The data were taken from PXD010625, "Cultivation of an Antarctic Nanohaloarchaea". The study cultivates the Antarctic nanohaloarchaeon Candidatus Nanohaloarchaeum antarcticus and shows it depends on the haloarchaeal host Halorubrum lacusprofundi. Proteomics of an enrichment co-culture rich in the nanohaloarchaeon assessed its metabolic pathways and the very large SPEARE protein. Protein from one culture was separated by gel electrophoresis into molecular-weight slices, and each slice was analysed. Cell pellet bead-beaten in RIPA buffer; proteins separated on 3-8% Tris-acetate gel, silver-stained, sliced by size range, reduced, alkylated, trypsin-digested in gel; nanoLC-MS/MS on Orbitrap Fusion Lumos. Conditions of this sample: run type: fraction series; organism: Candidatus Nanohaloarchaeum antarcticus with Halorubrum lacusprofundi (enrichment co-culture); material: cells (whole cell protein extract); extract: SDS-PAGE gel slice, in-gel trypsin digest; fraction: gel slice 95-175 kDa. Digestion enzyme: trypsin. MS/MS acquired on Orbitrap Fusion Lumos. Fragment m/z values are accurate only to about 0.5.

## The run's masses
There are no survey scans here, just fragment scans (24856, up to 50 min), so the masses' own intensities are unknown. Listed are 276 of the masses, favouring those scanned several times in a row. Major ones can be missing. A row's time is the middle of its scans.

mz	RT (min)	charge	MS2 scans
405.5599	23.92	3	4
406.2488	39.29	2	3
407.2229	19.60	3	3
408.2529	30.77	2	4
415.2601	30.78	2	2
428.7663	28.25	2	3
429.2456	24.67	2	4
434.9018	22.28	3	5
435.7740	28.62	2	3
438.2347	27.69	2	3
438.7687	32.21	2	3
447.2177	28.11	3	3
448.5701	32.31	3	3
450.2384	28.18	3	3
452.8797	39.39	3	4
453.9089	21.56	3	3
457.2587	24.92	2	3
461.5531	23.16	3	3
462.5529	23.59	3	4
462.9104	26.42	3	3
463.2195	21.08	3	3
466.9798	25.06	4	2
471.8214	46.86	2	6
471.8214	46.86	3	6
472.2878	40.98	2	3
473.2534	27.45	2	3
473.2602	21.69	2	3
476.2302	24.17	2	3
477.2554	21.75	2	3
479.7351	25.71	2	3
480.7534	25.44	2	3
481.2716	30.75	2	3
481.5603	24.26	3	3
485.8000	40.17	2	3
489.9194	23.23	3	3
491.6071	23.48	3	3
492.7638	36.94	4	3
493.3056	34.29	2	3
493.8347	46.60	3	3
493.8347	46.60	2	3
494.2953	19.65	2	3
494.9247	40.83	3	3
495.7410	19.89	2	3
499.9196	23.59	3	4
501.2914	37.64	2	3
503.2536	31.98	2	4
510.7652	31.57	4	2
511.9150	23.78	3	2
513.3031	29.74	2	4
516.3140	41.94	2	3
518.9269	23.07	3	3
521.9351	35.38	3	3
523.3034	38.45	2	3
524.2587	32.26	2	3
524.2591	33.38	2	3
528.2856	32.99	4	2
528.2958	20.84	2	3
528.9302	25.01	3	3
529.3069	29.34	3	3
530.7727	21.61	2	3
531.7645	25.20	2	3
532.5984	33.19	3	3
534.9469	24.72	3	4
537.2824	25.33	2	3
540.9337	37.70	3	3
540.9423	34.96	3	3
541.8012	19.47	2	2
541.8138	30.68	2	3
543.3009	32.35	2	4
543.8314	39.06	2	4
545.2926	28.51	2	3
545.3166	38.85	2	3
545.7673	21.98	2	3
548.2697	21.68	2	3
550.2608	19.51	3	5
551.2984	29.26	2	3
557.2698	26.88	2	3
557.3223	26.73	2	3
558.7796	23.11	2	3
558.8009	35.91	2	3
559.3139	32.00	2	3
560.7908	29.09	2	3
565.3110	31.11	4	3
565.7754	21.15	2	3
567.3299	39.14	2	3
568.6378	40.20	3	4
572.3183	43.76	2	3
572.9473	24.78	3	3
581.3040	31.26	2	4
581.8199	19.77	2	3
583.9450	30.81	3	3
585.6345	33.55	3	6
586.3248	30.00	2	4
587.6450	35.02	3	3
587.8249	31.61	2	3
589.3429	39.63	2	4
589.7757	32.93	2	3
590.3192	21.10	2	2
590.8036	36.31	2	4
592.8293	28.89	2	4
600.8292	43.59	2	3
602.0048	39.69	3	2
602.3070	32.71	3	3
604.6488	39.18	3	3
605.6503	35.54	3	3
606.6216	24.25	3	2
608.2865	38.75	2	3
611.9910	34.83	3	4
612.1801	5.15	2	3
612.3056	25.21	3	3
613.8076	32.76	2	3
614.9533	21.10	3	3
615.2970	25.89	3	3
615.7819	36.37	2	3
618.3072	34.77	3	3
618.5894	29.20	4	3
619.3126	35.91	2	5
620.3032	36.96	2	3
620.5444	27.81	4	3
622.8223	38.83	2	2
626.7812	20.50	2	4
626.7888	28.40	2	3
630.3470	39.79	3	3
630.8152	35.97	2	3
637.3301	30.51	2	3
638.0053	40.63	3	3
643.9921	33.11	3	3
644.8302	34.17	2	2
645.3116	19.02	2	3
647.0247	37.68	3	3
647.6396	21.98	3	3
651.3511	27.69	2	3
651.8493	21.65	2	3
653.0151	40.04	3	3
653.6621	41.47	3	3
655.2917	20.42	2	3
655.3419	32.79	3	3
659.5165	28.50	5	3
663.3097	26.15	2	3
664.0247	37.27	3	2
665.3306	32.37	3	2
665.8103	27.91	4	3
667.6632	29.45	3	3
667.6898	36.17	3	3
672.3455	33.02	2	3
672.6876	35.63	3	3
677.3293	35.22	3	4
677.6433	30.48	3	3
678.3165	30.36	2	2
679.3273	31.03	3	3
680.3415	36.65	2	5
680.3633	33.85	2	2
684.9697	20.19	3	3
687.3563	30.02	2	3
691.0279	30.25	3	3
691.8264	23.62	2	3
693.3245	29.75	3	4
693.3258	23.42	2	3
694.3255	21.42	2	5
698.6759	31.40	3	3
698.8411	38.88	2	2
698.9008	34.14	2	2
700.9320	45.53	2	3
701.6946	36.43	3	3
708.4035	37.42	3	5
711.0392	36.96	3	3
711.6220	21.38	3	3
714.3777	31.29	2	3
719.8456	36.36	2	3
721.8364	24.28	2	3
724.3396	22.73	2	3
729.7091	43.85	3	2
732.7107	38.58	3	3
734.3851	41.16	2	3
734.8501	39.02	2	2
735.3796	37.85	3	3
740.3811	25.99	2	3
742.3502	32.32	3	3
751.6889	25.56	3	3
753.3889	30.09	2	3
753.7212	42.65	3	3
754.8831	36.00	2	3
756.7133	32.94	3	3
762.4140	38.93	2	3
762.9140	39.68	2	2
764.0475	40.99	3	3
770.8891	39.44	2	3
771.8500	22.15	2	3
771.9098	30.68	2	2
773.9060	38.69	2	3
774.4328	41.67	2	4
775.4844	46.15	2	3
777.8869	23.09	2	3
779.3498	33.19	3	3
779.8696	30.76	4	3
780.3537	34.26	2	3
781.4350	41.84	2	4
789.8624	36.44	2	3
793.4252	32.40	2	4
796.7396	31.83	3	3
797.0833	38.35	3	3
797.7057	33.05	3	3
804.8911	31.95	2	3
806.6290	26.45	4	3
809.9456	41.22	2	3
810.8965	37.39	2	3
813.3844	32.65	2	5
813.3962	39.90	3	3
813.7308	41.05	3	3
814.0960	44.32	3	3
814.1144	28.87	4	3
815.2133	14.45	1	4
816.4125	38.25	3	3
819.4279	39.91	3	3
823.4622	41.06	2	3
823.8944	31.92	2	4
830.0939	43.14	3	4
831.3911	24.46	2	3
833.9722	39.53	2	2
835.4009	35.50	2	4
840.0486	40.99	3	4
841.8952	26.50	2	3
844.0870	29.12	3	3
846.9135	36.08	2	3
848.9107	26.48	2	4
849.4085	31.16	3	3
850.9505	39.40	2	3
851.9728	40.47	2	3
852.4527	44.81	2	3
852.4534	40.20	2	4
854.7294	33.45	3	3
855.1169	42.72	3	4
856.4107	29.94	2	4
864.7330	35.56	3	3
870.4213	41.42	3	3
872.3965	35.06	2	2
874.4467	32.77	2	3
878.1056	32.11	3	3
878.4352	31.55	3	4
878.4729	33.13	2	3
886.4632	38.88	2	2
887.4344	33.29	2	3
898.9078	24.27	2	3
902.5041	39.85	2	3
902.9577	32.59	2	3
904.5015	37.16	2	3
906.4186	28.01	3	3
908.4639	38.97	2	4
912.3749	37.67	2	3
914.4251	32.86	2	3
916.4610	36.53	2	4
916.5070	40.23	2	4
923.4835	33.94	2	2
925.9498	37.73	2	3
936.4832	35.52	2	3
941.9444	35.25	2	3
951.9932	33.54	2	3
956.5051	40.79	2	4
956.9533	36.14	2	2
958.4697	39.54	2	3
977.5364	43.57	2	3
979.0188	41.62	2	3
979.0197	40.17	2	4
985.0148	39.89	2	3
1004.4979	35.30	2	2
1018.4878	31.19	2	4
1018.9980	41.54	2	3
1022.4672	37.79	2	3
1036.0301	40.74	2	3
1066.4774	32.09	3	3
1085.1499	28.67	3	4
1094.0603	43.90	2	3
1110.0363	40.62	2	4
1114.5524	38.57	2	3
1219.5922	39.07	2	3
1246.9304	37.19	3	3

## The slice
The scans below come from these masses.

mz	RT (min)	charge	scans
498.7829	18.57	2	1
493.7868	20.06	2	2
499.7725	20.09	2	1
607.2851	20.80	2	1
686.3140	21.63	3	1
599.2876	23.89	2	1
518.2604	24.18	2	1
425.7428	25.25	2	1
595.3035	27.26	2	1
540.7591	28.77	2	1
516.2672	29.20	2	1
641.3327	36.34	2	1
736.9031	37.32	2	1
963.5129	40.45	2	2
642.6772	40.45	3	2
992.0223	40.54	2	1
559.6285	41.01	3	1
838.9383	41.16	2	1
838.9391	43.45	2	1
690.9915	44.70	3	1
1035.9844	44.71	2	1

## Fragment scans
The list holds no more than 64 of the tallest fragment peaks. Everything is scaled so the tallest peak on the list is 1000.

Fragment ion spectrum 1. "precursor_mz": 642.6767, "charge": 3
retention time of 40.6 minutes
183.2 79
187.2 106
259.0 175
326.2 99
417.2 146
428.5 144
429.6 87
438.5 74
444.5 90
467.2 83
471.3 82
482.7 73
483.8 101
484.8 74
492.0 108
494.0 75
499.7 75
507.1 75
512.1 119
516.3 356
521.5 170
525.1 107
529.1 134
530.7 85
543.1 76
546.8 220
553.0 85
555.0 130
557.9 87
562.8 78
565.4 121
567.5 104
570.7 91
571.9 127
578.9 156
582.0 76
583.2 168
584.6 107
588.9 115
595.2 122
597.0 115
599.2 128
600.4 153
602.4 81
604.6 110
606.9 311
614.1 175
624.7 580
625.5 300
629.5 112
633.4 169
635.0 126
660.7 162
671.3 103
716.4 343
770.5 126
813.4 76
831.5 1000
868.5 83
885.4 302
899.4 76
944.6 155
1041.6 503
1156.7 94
Fragment matches:
417.2 y3
516.3 y4
629.5 y5
716.4 y6
831.5 y7
944.6 y8
1041.6 y9
521.5 y9^2+
1156.7 y10
578.9 y10^2+
600.4 b6
770.5 b8
885.4 b9
492.0 b10^2+
813.4 y7-H2O
482.7 b10-H2O^2+
597.0 b12-H2O^2+
187.2 a2
Call: TLAENAGLDPIDSLVELR
ID confidence: firm
Not ruled out: none

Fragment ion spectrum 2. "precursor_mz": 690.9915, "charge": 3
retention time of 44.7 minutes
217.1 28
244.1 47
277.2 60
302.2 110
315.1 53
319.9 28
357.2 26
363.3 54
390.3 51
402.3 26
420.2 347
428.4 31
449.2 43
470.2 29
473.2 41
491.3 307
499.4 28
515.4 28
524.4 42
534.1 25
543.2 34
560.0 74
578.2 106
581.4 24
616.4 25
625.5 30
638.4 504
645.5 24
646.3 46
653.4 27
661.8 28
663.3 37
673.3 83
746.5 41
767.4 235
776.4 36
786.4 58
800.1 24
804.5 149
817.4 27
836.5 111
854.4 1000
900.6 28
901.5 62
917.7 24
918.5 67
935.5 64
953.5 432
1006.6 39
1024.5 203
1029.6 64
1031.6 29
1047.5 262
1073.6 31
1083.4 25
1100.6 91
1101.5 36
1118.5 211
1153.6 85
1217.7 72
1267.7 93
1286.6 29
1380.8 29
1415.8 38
Fragment matches:
363.3 y3
420.2 y4
491.3 y5
638.4 y6
319.9 y6^2+
767.4 y7
854.4 y8
953.5 y9
1024.5 y10
1153.6 y11
1267.7 y12
1380.8 y13
302.2 b3
449.2 b4
578.2 b5
804.5 b7
918.5 b8
1047.5 b9
524.4 b9^2+
1118.5 b10
1217.7 b11
402.3 y4-H2O
473.2 y5-H2O
836.5 y8-H2O
935.5 y9-H2O
673.3 b6-H2O
786.4 b7-H2O
901.5 b8-NH3
1029.6 b9-H2O
515.4 b9-H2O^2+
1100.6 b10-H2O
1286.6 b12-H2O
1415.8 b13-H2O
817.4 b15-H2O^2+
663.3 a6
776.4 a7
Call: DGEFELLNEAVSEFAGTSR
ID confidence: firm
Not ruled out: none

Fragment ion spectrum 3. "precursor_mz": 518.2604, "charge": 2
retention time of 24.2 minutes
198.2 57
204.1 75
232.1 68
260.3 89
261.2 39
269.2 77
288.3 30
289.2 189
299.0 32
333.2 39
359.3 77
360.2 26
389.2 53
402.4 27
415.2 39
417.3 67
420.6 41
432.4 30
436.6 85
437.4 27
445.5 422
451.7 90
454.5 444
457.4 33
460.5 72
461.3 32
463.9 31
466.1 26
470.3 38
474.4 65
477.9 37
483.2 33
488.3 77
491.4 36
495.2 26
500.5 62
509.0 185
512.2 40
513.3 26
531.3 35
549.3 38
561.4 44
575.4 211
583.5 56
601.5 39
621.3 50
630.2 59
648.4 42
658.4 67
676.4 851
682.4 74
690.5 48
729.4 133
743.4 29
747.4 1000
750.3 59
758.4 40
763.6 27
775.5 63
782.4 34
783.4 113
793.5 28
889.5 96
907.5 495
Fragment matches:
260.3 y2
359.3 y3
474.4 y4
575.4 y5
676.4 y6
747.4 y7
907.5 y8
454.5 y8^2+
289.2 b3
360.2 b4
889.5 b9
457.4 y4-NH3
658.4 y6-H2O
729.4 y7-H2O
445.5 y8-H2O^2+
758.4 b8-H2O
509.0 precursor-H2O^2+
Call: GAC(+57.02)ATTDVIK
ID confidence: firm
Not ruled out: none

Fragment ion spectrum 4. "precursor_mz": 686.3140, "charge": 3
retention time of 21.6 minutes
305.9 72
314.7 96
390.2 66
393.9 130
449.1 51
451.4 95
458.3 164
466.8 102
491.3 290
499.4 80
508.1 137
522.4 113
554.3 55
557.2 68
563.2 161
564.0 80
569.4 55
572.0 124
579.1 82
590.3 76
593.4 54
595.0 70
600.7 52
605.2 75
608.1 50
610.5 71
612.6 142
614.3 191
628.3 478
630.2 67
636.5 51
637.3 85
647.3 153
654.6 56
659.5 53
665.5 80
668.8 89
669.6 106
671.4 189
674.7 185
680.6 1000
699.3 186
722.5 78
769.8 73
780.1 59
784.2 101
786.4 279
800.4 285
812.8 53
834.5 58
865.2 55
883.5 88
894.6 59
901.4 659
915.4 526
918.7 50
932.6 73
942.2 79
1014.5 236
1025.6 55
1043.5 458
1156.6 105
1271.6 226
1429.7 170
Fragment matches:
390.2 y3
491.3 y4
628.3 y5
314.7 y5^2+
699.3 y6
786.4 y7
393.9 y7^2+
901.4 y8
451.4 y8^2+
1014.5 y9
508.1 y9^2+
572.0 y10^2+
722.5 y13^2+
780.1 y14^2+
894.6 y16^2+
499.4 b4
614.3 b5
671.4 b6
800.4 b7
915.4 b8
458.3 b8^2+
1043.5 b9
522.4 b9^2+
1156.6 b10
579.1 b10^2+
1271.6 b11
636.5 b11^2+
1429.7 b13
784.2 b14^2+
834.5 b15^2+
942.2 b17^2+
883.5 y8-H2O
680.6 precursor-H2O^3+
Call: LRNDDGEDQLDSAHTTNR
ID confidence: firm
Not ruled out: none

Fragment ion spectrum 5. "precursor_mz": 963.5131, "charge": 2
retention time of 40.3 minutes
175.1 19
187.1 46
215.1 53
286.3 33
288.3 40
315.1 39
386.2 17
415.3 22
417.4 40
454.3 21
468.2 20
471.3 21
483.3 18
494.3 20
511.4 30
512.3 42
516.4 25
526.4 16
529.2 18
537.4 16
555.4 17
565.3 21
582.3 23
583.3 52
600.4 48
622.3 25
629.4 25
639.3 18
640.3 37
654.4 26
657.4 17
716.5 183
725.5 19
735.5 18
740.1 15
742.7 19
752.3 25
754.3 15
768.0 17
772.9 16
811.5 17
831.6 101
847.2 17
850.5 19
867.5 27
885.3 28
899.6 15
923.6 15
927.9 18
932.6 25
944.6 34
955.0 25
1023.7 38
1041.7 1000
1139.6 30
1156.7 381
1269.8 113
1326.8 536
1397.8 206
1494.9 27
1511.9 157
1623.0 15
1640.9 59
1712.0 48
Same neutral mass as scan 1, in a different charge state and at about the same time. Shared peaks include scan 1's b6, y3, y4, y6, y7, y8, y9 and y10.
Fragment matches:
175.1 y1
288.3 y2
417.4 y3
516.4 y4
716.5 y6
831.6 y7
944.6 y8
1041.7 y9
1156.7 y10
1269.8 y11
1326.8 y12
1397.8 y13
1511.9 y14
1640.9 y15
1712.0 y16
215.1 b2
286.3 b3
415.3 b4
600.4 b6
657.4 b7
1023.7 y9-H2O
1139.6 y10-NH3
1494.9 y14-NH3
511.4 b5-H2O
512.3 b5-NH3
582.3 b6-H2O
583.3 b6-NH3
640.3 b7-NH3
752.3 b8-H2O
867.5 b9-H2O
187.1 a2
Call: TLAENAGLDPIDSLVELR
ID confidence: firm
Not ruled out: none

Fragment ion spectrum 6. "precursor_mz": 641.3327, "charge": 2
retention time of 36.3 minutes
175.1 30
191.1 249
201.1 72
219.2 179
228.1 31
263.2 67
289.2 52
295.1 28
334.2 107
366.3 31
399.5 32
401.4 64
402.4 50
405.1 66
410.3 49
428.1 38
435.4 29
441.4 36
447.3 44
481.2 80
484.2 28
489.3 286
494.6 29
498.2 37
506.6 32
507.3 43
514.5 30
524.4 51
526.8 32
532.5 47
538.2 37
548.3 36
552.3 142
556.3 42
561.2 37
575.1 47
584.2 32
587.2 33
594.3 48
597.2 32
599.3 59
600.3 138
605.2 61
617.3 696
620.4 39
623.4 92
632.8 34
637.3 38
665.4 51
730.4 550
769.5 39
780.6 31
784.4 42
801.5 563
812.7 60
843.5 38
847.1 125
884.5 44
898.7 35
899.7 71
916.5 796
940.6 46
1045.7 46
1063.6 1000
Fragment matches:
175.1 y1
289.2 y2
489.3 y4
617.3 y5
730.4 y6
801.5 y7
916.5 y8
1063.6 y9
219.2 b2
366.3 b3
481.2 b4
552.3 b5
665.4 b6
599.3 y5-H2O
600.3 y5-NH3
784.4 y7-NH3
1045.7 y9-H2O
201.1 b2-H2O
191.1 a2
637.3 a6
Call: AFFDAIQSLNR
ID confidence: firm
Not ruled out: none

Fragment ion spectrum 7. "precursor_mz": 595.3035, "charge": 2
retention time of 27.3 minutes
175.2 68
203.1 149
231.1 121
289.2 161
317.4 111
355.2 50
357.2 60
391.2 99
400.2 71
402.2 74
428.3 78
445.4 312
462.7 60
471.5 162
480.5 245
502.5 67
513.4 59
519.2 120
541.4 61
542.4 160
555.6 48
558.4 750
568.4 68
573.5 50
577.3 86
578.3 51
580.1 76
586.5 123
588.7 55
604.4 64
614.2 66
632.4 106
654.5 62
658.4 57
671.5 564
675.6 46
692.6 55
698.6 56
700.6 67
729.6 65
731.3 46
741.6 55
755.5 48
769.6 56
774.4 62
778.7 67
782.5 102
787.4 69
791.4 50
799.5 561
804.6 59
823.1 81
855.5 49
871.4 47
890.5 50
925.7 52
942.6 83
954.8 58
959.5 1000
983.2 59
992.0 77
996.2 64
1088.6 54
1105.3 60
Fragment matches:
175.2 y1
317.4 y3
445.4 y4
558.4 y5
671.5 y6
799.5 y7
959.5 y8
480.5 y8^2+
1088.6 y9
231.1 b2
391.2 b3
519.2 b4
632.4 b5
428.3 y4-NH3
541.4 y5-NH3
654.5 y6-NH3
782.5 y7-NH3
942.6 y8-NH3
614.2 b5-H2O
855.5 b7-H2O
203.1 a2
604.4 a5
586.5 precursor-H2O^2+
Call: TEC(+57.02)QILQAAR
ID confidence: firm
Not ruled out: none

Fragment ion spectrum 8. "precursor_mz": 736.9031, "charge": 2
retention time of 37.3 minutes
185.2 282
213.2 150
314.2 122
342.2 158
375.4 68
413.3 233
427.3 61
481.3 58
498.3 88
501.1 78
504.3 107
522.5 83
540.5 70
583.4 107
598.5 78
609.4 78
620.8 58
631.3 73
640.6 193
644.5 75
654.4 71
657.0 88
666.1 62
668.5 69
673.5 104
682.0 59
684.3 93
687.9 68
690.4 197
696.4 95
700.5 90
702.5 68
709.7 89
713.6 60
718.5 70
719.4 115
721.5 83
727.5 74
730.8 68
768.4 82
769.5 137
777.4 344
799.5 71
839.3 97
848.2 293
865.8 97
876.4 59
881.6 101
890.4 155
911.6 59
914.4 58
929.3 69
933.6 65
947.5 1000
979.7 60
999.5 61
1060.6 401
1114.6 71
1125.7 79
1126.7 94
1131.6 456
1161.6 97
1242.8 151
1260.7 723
Fragment matches:
375.4 y3
504.3 y4
690.4 y5
777.4 y6
890.4 y7
947.5 y8
1060.6 y9
1131.6 y10
1260.7 y11
213.2 b2
342.2 b3
413.3 b4
583.4 b6
696.4 b7
1114.6 y10-NH3
185.2 a2
314.2 a3
498.3 a5
668.5 a7
Call: VIEALGLSWEEVK
ID confidence: firm
Not ruled out: none

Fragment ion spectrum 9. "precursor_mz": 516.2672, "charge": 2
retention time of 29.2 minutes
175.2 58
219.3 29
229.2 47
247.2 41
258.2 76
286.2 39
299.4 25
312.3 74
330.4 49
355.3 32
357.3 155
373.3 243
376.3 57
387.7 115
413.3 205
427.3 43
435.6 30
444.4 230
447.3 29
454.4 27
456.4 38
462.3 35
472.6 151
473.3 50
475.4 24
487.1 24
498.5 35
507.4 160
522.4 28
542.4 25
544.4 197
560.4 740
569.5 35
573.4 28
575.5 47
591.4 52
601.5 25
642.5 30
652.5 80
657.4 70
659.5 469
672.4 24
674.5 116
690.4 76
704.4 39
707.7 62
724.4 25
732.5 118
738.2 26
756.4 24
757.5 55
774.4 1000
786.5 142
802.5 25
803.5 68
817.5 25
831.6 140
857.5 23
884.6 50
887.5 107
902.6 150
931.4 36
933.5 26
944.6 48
Fragment matches:
175.2 y1
312.3 y2
413.3 y3
560.4 y4
659.5 y5
774.4 y6
387.7 y6^2+
887.5 y7
444.4 y7^2+
944.6 y8
258.2 b3
373.3 b4
857.5 b8
542.4 y4-H2O
642.5 y5-NH3
756.4 y6-H2O
757.5 y6-NH3
355.3 b4-H2O
454.4 b5-H2O
591.4 a6
507.4 precursor-H2O^2+
Call: SGLDVFTHR
ID confidence: firm
Not ruled out: none

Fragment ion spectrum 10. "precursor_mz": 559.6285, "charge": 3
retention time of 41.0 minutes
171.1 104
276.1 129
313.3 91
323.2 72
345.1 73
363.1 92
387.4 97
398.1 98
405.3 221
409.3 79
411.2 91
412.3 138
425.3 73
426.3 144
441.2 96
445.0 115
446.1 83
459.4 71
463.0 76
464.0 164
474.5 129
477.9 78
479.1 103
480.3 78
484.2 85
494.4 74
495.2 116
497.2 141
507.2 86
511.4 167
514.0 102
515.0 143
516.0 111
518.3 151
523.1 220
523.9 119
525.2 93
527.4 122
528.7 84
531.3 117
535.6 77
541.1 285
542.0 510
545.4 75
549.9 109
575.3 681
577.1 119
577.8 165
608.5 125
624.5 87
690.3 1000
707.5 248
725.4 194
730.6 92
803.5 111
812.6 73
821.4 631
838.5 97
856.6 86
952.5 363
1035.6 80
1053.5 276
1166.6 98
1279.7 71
Fragment matches:
276.1 y2
405.3 y3
518.3 y4
575.3 y5
690.3 y6
821.4 y7
411.2 y7^2+
952.5 y8
1053.5 y9
527.4 y9^2+
1166.6 y10
1279.7 y11
398.1 b4
511.4 b5
624.5 b6
725.4 b7
363.1 b7^2+
856.6 b8
707.5 b7-H2O
838.5 b8-H2O
171.1 a2
Call: VVAQLLTMMDGLETR
ID confidence: firm
Not ruled out: none

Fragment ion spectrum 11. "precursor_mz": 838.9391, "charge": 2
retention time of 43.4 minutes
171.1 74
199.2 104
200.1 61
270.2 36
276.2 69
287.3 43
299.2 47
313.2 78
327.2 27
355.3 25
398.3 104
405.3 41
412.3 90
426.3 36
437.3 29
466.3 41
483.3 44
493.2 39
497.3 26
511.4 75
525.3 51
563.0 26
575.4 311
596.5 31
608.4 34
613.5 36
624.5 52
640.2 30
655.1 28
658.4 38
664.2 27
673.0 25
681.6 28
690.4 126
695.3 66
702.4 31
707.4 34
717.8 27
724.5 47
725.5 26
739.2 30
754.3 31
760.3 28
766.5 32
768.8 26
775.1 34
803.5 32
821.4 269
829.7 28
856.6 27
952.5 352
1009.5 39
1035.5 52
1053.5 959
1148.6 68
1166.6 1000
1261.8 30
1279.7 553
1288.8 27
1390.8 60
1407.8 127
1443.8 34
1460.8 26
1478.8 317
The same neutral mass as scan 10, in a different charge state, but 2 min later. Shared peaks include scan 10's y3, y5, y6, y7, y8, y9, y10 and y11.
Fragment matches:
276.2 y2
405.3 y3
575.4 y5
690.4 y6
821.4 y7
952.5 y8
1053.5 y9
1166.6 y10
1279.7 y11
1407.8 y12
1478.8 y13
199.2 b2
270.2 b3
398.3 b4
511.4 b5
624.5 b6
725.5 b7
856.6 b8
803.5 y7-H2O
1035.5 y9-H2O
1148.6 y10-H2O
1261.8 y11-H2O
1460.8 y13-H2O
707.4 b7-H2O
171.1 a2
483.3 a5
596.5 a6
Call: VVAQLLTMMDGLETR
ID confidence: firm
Not ruled out: none

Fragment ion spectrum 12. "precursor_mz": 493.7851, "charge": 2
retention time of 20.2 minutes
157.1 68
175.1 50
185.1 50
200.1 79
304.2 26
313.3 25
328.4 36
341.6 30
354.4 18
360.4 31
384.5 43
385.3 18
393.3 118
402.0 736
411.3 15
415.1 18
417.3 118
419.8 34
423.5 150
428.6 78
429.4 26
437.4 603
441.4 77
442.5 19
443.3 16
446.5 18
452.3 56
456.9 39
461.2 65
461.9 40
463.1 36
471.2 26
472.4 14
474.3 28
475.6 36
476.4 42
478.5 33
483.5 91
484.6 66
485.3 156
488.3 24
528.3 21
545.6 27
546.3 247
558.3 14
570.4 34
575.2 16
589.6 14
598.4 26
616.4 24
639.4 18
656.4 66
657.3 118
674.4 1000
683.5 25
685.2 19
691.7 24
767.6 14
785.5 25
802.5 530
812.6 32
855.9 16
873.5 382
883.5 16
Fragment matches:
175.1 y1
304.2 y2
417.3 y3
546.3 y4
674.4 y5
802.5 y6
402.0 y6^2+
873.5 y7
437.4 y7^2+
185.1 b2
313.3 b3
441.4 b4
570.4 b5
683.5 b6
812.6 b7
528.3 y4-H2O
656.4 y5-H2O
657.3 y5-NH3
785.5 y6-NH3
442.5 b4 M+1
Call: IAKQEIER
ID confidence: firm
Not ruled out: none

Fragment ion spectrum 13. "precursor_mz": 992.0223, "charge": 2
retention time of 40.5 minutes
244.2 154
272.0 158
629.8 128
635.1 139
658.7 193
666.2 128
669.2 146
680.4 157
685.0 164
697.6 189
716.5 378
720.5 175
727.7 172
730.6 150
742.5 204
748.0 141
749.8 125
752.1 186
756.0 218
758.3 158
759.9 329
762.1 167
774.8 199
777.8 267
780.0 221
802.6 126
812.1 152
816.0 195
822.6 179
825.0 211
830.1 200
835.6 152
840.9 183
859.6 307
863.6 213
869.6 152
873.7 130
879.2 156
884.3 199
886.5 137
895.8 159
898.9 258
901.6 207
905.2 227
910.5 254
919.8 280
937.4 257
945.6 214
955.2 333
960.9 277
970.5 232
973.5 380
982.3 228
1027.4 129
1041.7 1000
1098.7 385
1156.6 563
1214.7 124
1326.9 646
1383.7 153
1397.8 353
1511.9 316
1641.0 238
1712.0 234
Relative to scan 5, the neutral mass is about 57.02 Da heavier. The peaks in common include scan 5's y6, y9, y10, y12, y13, y14, y15 and y16.
Fragment matches:
716.5 y6
1041.7 y9
1156.6 y10
1326.9 y12
1397.8 y13
1511.9 y14
1641.0 y15
1712.0 y16
244.2 a2
Call: (+57.02)-TLAENAGLDPIDSLVELR
ID confidence: tentative
Not ruled out: TLAE(+57.02)NAGLDPIDSLVELR (speculative)
These differ only in where the modification sits.

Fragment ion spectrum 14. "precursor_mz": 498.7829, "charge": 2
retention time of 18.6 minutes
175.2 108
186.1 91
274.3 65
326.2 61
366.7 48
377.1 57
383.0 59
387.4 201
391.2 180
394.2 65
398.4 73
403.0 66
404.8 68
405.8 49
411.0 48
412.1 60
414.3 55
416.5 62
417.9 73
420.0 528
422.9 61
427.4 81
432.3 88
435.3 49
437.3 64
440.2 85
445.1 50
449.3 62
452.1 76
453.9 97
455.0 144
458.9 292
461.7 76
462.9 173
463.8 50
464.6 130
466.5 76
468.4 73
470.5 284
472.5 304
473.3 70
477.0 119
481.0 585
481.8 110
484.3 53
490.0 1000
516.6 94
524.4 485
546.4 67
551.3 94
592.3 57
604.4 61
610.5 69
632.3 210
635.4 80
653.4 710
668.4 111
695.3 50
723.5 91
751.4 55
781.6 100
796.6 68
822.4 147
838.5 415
Fragment matches:
175.2 y1
274.3 y2
387.4 y3
524.4 y4
653.4 y5
781.6 y6
391.2 y6^2+
838.5 y7
420.0 y7^2+
470.5 y8^2+
473.3 b5
610.5 b6
723.5 b7
822.4 b8
635.4 y5-H2O
326.2 b4-H2O
592.3 b6-H2O
490.0 precursor-H2O^2+
Call: GTGKEHIVR
ID confidence: firm
Not ruled out: none

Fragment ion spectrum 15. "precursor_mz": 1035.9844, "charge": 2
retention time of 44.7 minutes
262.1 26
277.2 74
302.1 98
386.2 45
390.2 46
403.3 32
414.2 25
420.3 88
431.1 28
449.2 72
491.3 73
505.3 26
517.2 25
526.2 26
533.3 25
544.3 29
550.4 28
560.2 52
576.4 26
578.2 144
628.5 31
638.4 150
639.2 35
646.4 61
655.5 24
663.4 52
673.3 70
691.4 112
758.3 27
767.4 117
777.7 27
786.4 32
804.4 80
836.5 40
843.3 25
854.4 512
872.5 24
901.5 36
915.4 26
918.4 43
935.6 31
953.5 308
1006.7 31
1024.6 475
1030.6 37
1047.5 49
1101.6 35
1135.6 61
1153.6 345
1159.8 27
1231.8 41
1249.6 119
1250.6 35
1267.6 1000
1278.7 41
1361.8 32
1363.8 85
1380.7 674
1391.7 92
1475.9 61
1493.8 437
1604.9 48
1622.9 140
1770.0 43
The same neutral mass as scan 2, at another charge and at about the same time. Recurring here: scan 2's y6, y7, y8, y9, y10, y11, y12 and y13.
Fragment matches:
262.1 y2
420.3 y4
491.3 y5
638.4 y6
767.4 y7
854.4 y8
953.5 y9
1024.6 y10
1153.6 y11
1267.6 y12
1380.7 y13
1493.8 y14
1622.9 y15
1770.0 y16
302.1 b3
449.2 b4
578.2 b5
691.4 b6
804.4 b7
918.4 b8
1047.5 b9
403.3 y4-NH3
935.6 y9-H2O
1135.6 y11-H2O
1249.6 y12-H2O
1363.8 y13-NH3
1475.9 y14-H2O
1604.9 y15-H2O
431.1 b4-H2O
560.2 b5-H2O
673.3 b6-H2O
786.4 b7-H2O
901.5 b8-NH3
1030.6 b9-NH3
1101.6 b10-NH3
550.4 a5
663.4 a6
639.2 y6 M+1
Call: DGEFELLNEAVSEFAGTSR
ID confidence: firm
Not ruled out: none

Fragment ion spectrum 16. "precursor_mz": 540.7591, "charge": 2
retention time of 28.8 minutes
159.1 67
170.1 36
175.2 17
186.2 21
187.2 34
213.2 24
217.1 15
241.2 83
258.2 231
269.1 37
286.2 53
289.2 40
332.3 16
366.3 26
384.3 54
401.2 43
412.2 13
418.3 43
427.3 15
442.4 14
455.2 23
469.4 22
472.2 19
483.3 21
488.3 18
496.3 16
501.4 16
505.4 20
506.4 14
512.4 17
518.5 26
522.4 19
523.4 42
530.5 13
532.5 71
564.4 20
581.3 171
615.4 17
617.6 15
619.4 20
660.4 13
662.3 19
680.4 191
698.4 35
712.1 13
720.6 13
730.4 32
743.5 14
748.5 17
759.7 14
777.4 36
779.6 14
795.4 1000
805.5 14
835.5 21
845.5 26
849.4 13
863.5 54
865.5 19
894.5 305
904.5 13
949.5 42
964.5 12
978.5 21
Fragment matches:
289.2 y2
418.3 y3
581.3 y4
680.4 y5
795.4 y6
894.5 y7
286.2 b2
564.4 y4-NH3
777.4 y6-H2O
258.2 a2
Call: WVDVYENR
ID confidence: firm
Not ruled out: none

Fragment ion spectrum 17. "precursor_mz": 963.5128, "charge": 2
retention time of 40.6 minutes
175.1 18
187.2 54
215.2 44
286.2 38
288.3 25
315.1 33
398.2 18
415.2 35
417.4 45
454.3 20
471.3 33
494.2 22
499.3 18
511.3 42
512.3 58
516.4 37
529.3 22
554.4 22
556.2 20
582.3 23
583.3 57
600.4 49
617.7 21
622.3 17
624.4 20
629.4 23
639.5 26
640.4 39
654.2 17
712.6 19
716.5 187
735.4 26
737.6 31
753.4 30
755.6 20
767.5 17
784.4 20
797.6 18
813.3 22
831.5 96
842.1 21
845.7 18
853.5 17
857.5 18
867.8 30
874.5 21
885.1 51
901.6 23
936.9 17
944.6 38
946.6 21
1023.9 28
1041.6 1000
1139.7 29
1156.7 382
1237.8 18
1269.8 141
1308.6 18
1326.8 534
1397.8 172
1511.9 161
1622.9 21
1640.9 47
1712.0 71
The same precursor as scan 5 and at about the same time. Shared peaks include that scan's y9, y10, y11, y12, y13, y14, y15 and y16.
Fragment matches:
175.1 y1
288.3 y2
417.4 y3
516.4 y4
716.5 y6
831.5 y7
944.6 y8
1041.6 y9
1156.7 y10
1269.8 y11
1326.8 y12
1397.8 y13
1511.9 y14
1640.9 y15
1712.0 y16
215.2 b2
286.2 b3
415.2 b4
529.3 b5
600.4 b6
499.3 y4-NH3
1139.7 y10-NH3
1622.9 y15-H2O
511.3 b5-H2O
512.3 b5-NH3
582.3 b6-H2O
583.3 b6-NH3
639.5 b7-H2O
640.4 b7-NH3
753.4 b8-NH3
187.2 a2
Call: TLAENAGLDPIDSLVELR
ID confidence: firm
Not ruled out: none

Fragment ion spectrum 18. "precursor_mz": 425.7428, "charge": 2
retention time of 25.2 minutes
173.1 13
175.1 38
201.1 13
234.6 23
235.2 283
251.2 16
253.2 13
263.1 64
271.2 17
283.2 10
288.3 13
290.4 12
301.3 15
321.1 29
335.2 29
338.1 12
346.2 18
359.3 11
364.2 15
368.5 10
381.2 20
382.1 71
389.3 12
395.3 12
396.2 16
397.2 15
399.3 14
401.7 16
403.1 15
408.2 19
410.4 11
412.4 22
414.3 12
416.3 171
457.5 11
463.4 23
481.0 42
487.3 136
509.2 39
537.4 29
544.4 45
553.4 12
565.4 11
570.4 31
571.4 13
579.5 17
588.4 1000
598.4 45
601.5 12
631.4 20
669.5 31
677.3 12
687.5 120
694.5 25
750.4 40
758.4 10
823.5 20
Fragment matches:
175.1 y1
416.3 y4
487.3 y5
588.4 y6
687.5 y7
263.1 b2
570.4 y6-H2O
669.5 y7-H2O
235.2 a2
Call: YVTAGALR
ID confidence: firm
Not ruled out: none

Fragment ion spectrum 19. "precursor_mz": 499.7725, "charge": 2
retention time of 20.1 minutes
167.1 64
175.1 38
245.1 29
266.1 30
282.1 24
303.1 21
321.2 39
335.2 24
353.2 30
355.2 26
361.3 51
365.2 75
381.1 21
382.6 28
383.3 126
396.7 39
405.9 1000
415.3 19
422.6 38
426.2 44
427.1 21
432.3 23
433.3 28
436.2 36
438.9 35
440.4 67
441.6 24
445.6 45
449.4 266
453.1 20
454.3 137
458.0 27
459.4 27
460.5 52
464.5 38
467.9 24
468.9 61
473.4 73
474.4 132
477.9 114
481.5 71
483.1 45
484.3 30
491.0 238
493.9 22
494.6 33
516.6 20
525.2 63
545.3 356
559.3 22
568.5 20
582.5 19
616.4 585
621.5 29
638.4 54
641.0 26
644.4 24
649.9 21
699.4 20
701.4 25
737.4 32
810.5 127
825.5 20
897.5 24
Fragment matches:
175.1 y1
361.3 y3
474.4 y4
545.3 y5
616.4 y6
810.5 y7
405.9 y7^2+
897.5 y8
449.4 y8^2+
383.3 b3
454.3 b4
525.2 b5
638.4 b6
737.4 b7
245.1 y2-NH3
365.2 b3-H2O
436.2 b4-H2O
355.2 a3
426.2 a4
491.0 precursor-H2O^2+
Call: TSH(+57.02)AAIVSR
ID confidence: good
Not ruled out: none

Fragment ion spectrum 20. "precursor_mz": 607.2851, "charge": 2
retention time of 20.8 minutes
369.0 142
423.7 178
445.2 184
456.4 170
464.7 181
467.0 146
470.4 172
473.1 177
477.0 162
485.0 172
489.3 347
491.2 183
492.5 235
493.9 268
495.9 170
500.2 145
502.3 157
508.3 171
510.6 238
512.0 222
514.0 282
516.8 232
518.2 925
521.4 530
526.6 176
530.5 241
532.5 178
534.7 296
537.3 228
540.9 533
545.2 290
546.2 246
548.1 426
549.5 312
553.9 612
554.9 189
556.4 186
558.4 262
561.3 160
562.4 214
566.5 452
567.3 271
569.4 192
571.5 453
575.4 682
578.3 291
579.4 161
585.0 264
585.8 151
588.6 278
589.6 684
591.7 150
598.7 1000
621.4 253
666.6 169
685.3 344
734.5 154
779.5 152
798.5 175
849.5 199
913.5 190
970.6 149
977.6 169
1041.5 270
Fragment matches:
548.1 y4
685.3 y5
798.5 y6
913.5 y7
1041.5 y9
521.4 y9^2+
598.7 precursor-H2O^2+
Call: ATGADLHEM(+15.99)PR
ID confidence: firm
Not ruled out: none

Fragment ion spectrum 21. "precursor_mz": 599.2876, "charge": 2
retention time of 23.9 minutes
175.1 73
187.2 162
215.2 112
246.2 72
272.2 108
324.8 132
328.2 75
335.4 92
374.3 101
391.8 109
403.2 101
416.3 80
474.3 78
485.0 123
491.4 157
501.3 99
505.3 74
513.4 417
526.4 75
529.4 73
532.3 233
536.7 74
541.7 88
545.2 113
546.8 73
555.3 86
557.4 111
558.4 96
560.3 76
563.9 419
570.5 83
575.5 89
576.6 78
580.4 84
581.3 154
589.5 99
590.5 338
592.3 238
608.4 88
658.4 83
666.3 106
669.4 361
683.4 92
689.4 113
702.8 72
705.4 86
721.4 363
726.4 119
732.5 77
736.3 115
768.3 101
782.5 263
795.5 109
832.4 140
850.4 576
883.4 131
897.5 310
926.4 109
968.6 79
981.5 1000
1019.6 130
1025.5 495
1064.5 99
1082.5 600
Compared with scan 20, this peptide measures about 16.00 Da lighter. Moved by the same mass: scan 20's y4 to 532.3, y5 to 669.4, y6 to 782.5, y7 to 897.5, y9 to 1025.5.
Fragment matches:
175.1 y1
272.2 y2
403.2 y3
532.3 y4
669.4 y5
335.4 y5^2+
782.5 y6
391.8 y6^2+
897.5 y7
968.6 y8
485.0 y8^2+
1025.5 y9
513.4 y9^2+
563.9 y10^2+
416.3 b5
529.4 b6
666.3 b7
795.5 b8
926.4 b9
501.3 a6
590.5 precursor-H2O^2+
Call: ATGADLHEMPR
ID confidence: firm
Not ruled out: none

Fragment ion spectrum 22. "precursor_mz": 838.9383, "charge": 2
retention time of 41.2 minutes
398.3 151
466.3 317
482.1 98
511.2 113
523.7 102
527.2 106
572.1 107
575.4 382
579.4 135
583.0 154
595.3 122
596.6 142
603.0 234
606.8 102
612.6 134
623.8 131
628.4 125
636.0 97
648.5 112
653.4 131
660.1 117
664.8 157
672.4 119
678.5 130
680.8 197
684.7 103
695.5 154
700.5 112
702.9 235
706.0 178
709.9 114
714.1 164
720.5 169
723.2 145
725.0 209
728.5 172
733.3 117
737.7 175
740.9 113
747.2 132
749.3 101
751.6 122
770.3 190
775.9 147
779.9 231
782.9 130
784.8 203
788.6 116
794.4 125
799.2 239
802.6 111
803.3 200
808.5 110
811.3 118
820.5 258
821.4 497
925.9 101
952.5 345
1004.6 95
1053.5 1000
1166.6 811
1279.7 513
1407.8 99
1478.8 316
Same precursor as scan 11, but 2 min earlier. The peaks in common include that scan's y5, y7, y8, y9, y10, y11, y12 and y13.
Fragment matches:
575.4 y5
821.4 y7
952.5 y8
1053.5 y9
1166.6 y10
1279.7 y11
1407.8 y12
1478.8 y13
398.3 b4
672.4 y6-H2O
Call: VVAQLLTMMDGLETR
ID confidence: firm
Not ruled out: none

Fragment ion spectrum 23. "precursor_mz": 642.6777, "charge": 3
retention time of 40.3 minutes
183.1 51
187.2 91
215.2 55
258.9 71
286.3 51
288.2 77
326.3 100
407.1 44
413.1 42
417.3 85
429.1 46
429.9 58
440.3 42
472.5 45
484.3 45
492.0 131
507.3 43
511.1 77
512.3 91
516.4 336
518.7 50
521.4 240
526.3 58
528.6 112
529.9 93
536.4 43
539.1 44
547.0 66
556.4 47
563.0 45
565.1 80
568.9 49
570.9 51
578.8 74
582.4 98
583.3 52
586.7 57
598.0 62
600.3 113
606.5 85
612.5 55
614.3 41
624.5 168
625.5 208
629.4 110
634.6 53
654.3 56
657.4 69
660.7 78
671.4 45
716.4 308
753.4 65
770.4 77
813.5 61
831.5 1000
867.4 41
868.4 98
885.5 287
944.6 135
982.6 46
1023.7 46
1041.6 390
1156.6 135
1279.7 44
The same neutral mass as scan 17, in a different charge state and at about the same time. Recurring here: scan 17's y2, y3, y4, y6, y7, y8, y9 and y10.
Fragment matches:
288.2 y2
417.3 y3
516.4 y4
716.4 y6
831.5 y7
944.6 y8
1041.6 y9
521.4 y9^2+
1156.6 y10
578.8 y10^2+
215.2 b2
286.3 b3
600.3 b6
657.4 b7
770.4 b8
885.5 b9
982.6 b10
492.0 b10^2+
612.5 y5-NH3
813.5 y7-H2O
512.3 b5-NH3
582.4 b6-H2O
753.4 b8-NH3
868.4 b9-NH3
1279.7 b13-H2O
187.2 a2
629.4 y5 or a7
Call: TLAENAGLDPIDSLVELR
ID confidence: firm
Not ruled out: none

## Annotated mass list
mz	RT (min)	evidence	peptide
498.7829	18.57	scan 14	GTGKEHIVR
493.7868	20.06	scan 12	IAKQEIER
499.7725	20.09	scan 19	TSH(+57.02)AAIVSR
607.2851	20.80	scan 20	ATGADLHEM(+15.99)PR
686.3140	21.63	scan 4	LRNDDGEDQLDSAHTTNR
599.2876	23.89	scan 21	ATGADLHEMPR
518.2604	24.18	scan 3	GAC(+57.02)ATTDVIK
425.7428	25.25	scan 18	YVTAGALR
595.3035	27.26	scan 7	TEC(+57.02)QILQAAR
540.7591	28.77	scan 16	WVDVYENR
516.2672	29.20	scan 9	SGLDVFTHR
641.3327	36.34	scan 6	AFFDAIQSLNR
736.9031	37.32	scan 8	VIEALGLSWEEVK
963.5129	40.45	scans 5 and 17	TLAENAGLDPIDSLVELR
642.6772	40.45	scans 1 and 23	TLAENAGLDPIDSLVELR
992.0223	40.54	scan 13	(+57.02)-TLAENAGLDPIDSLVELR (uncertain)
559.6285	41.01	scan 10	VVAQLLTMMDGLETR
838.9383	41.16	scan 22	VVAQLLTMMDGLETR
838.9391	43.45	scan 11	VVAQLLTMMDGLETR
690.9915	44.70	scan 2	DGEFELLNEAVSEFAGTSR
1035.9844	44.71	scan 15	DGEFELLNEAVSEFAGTSR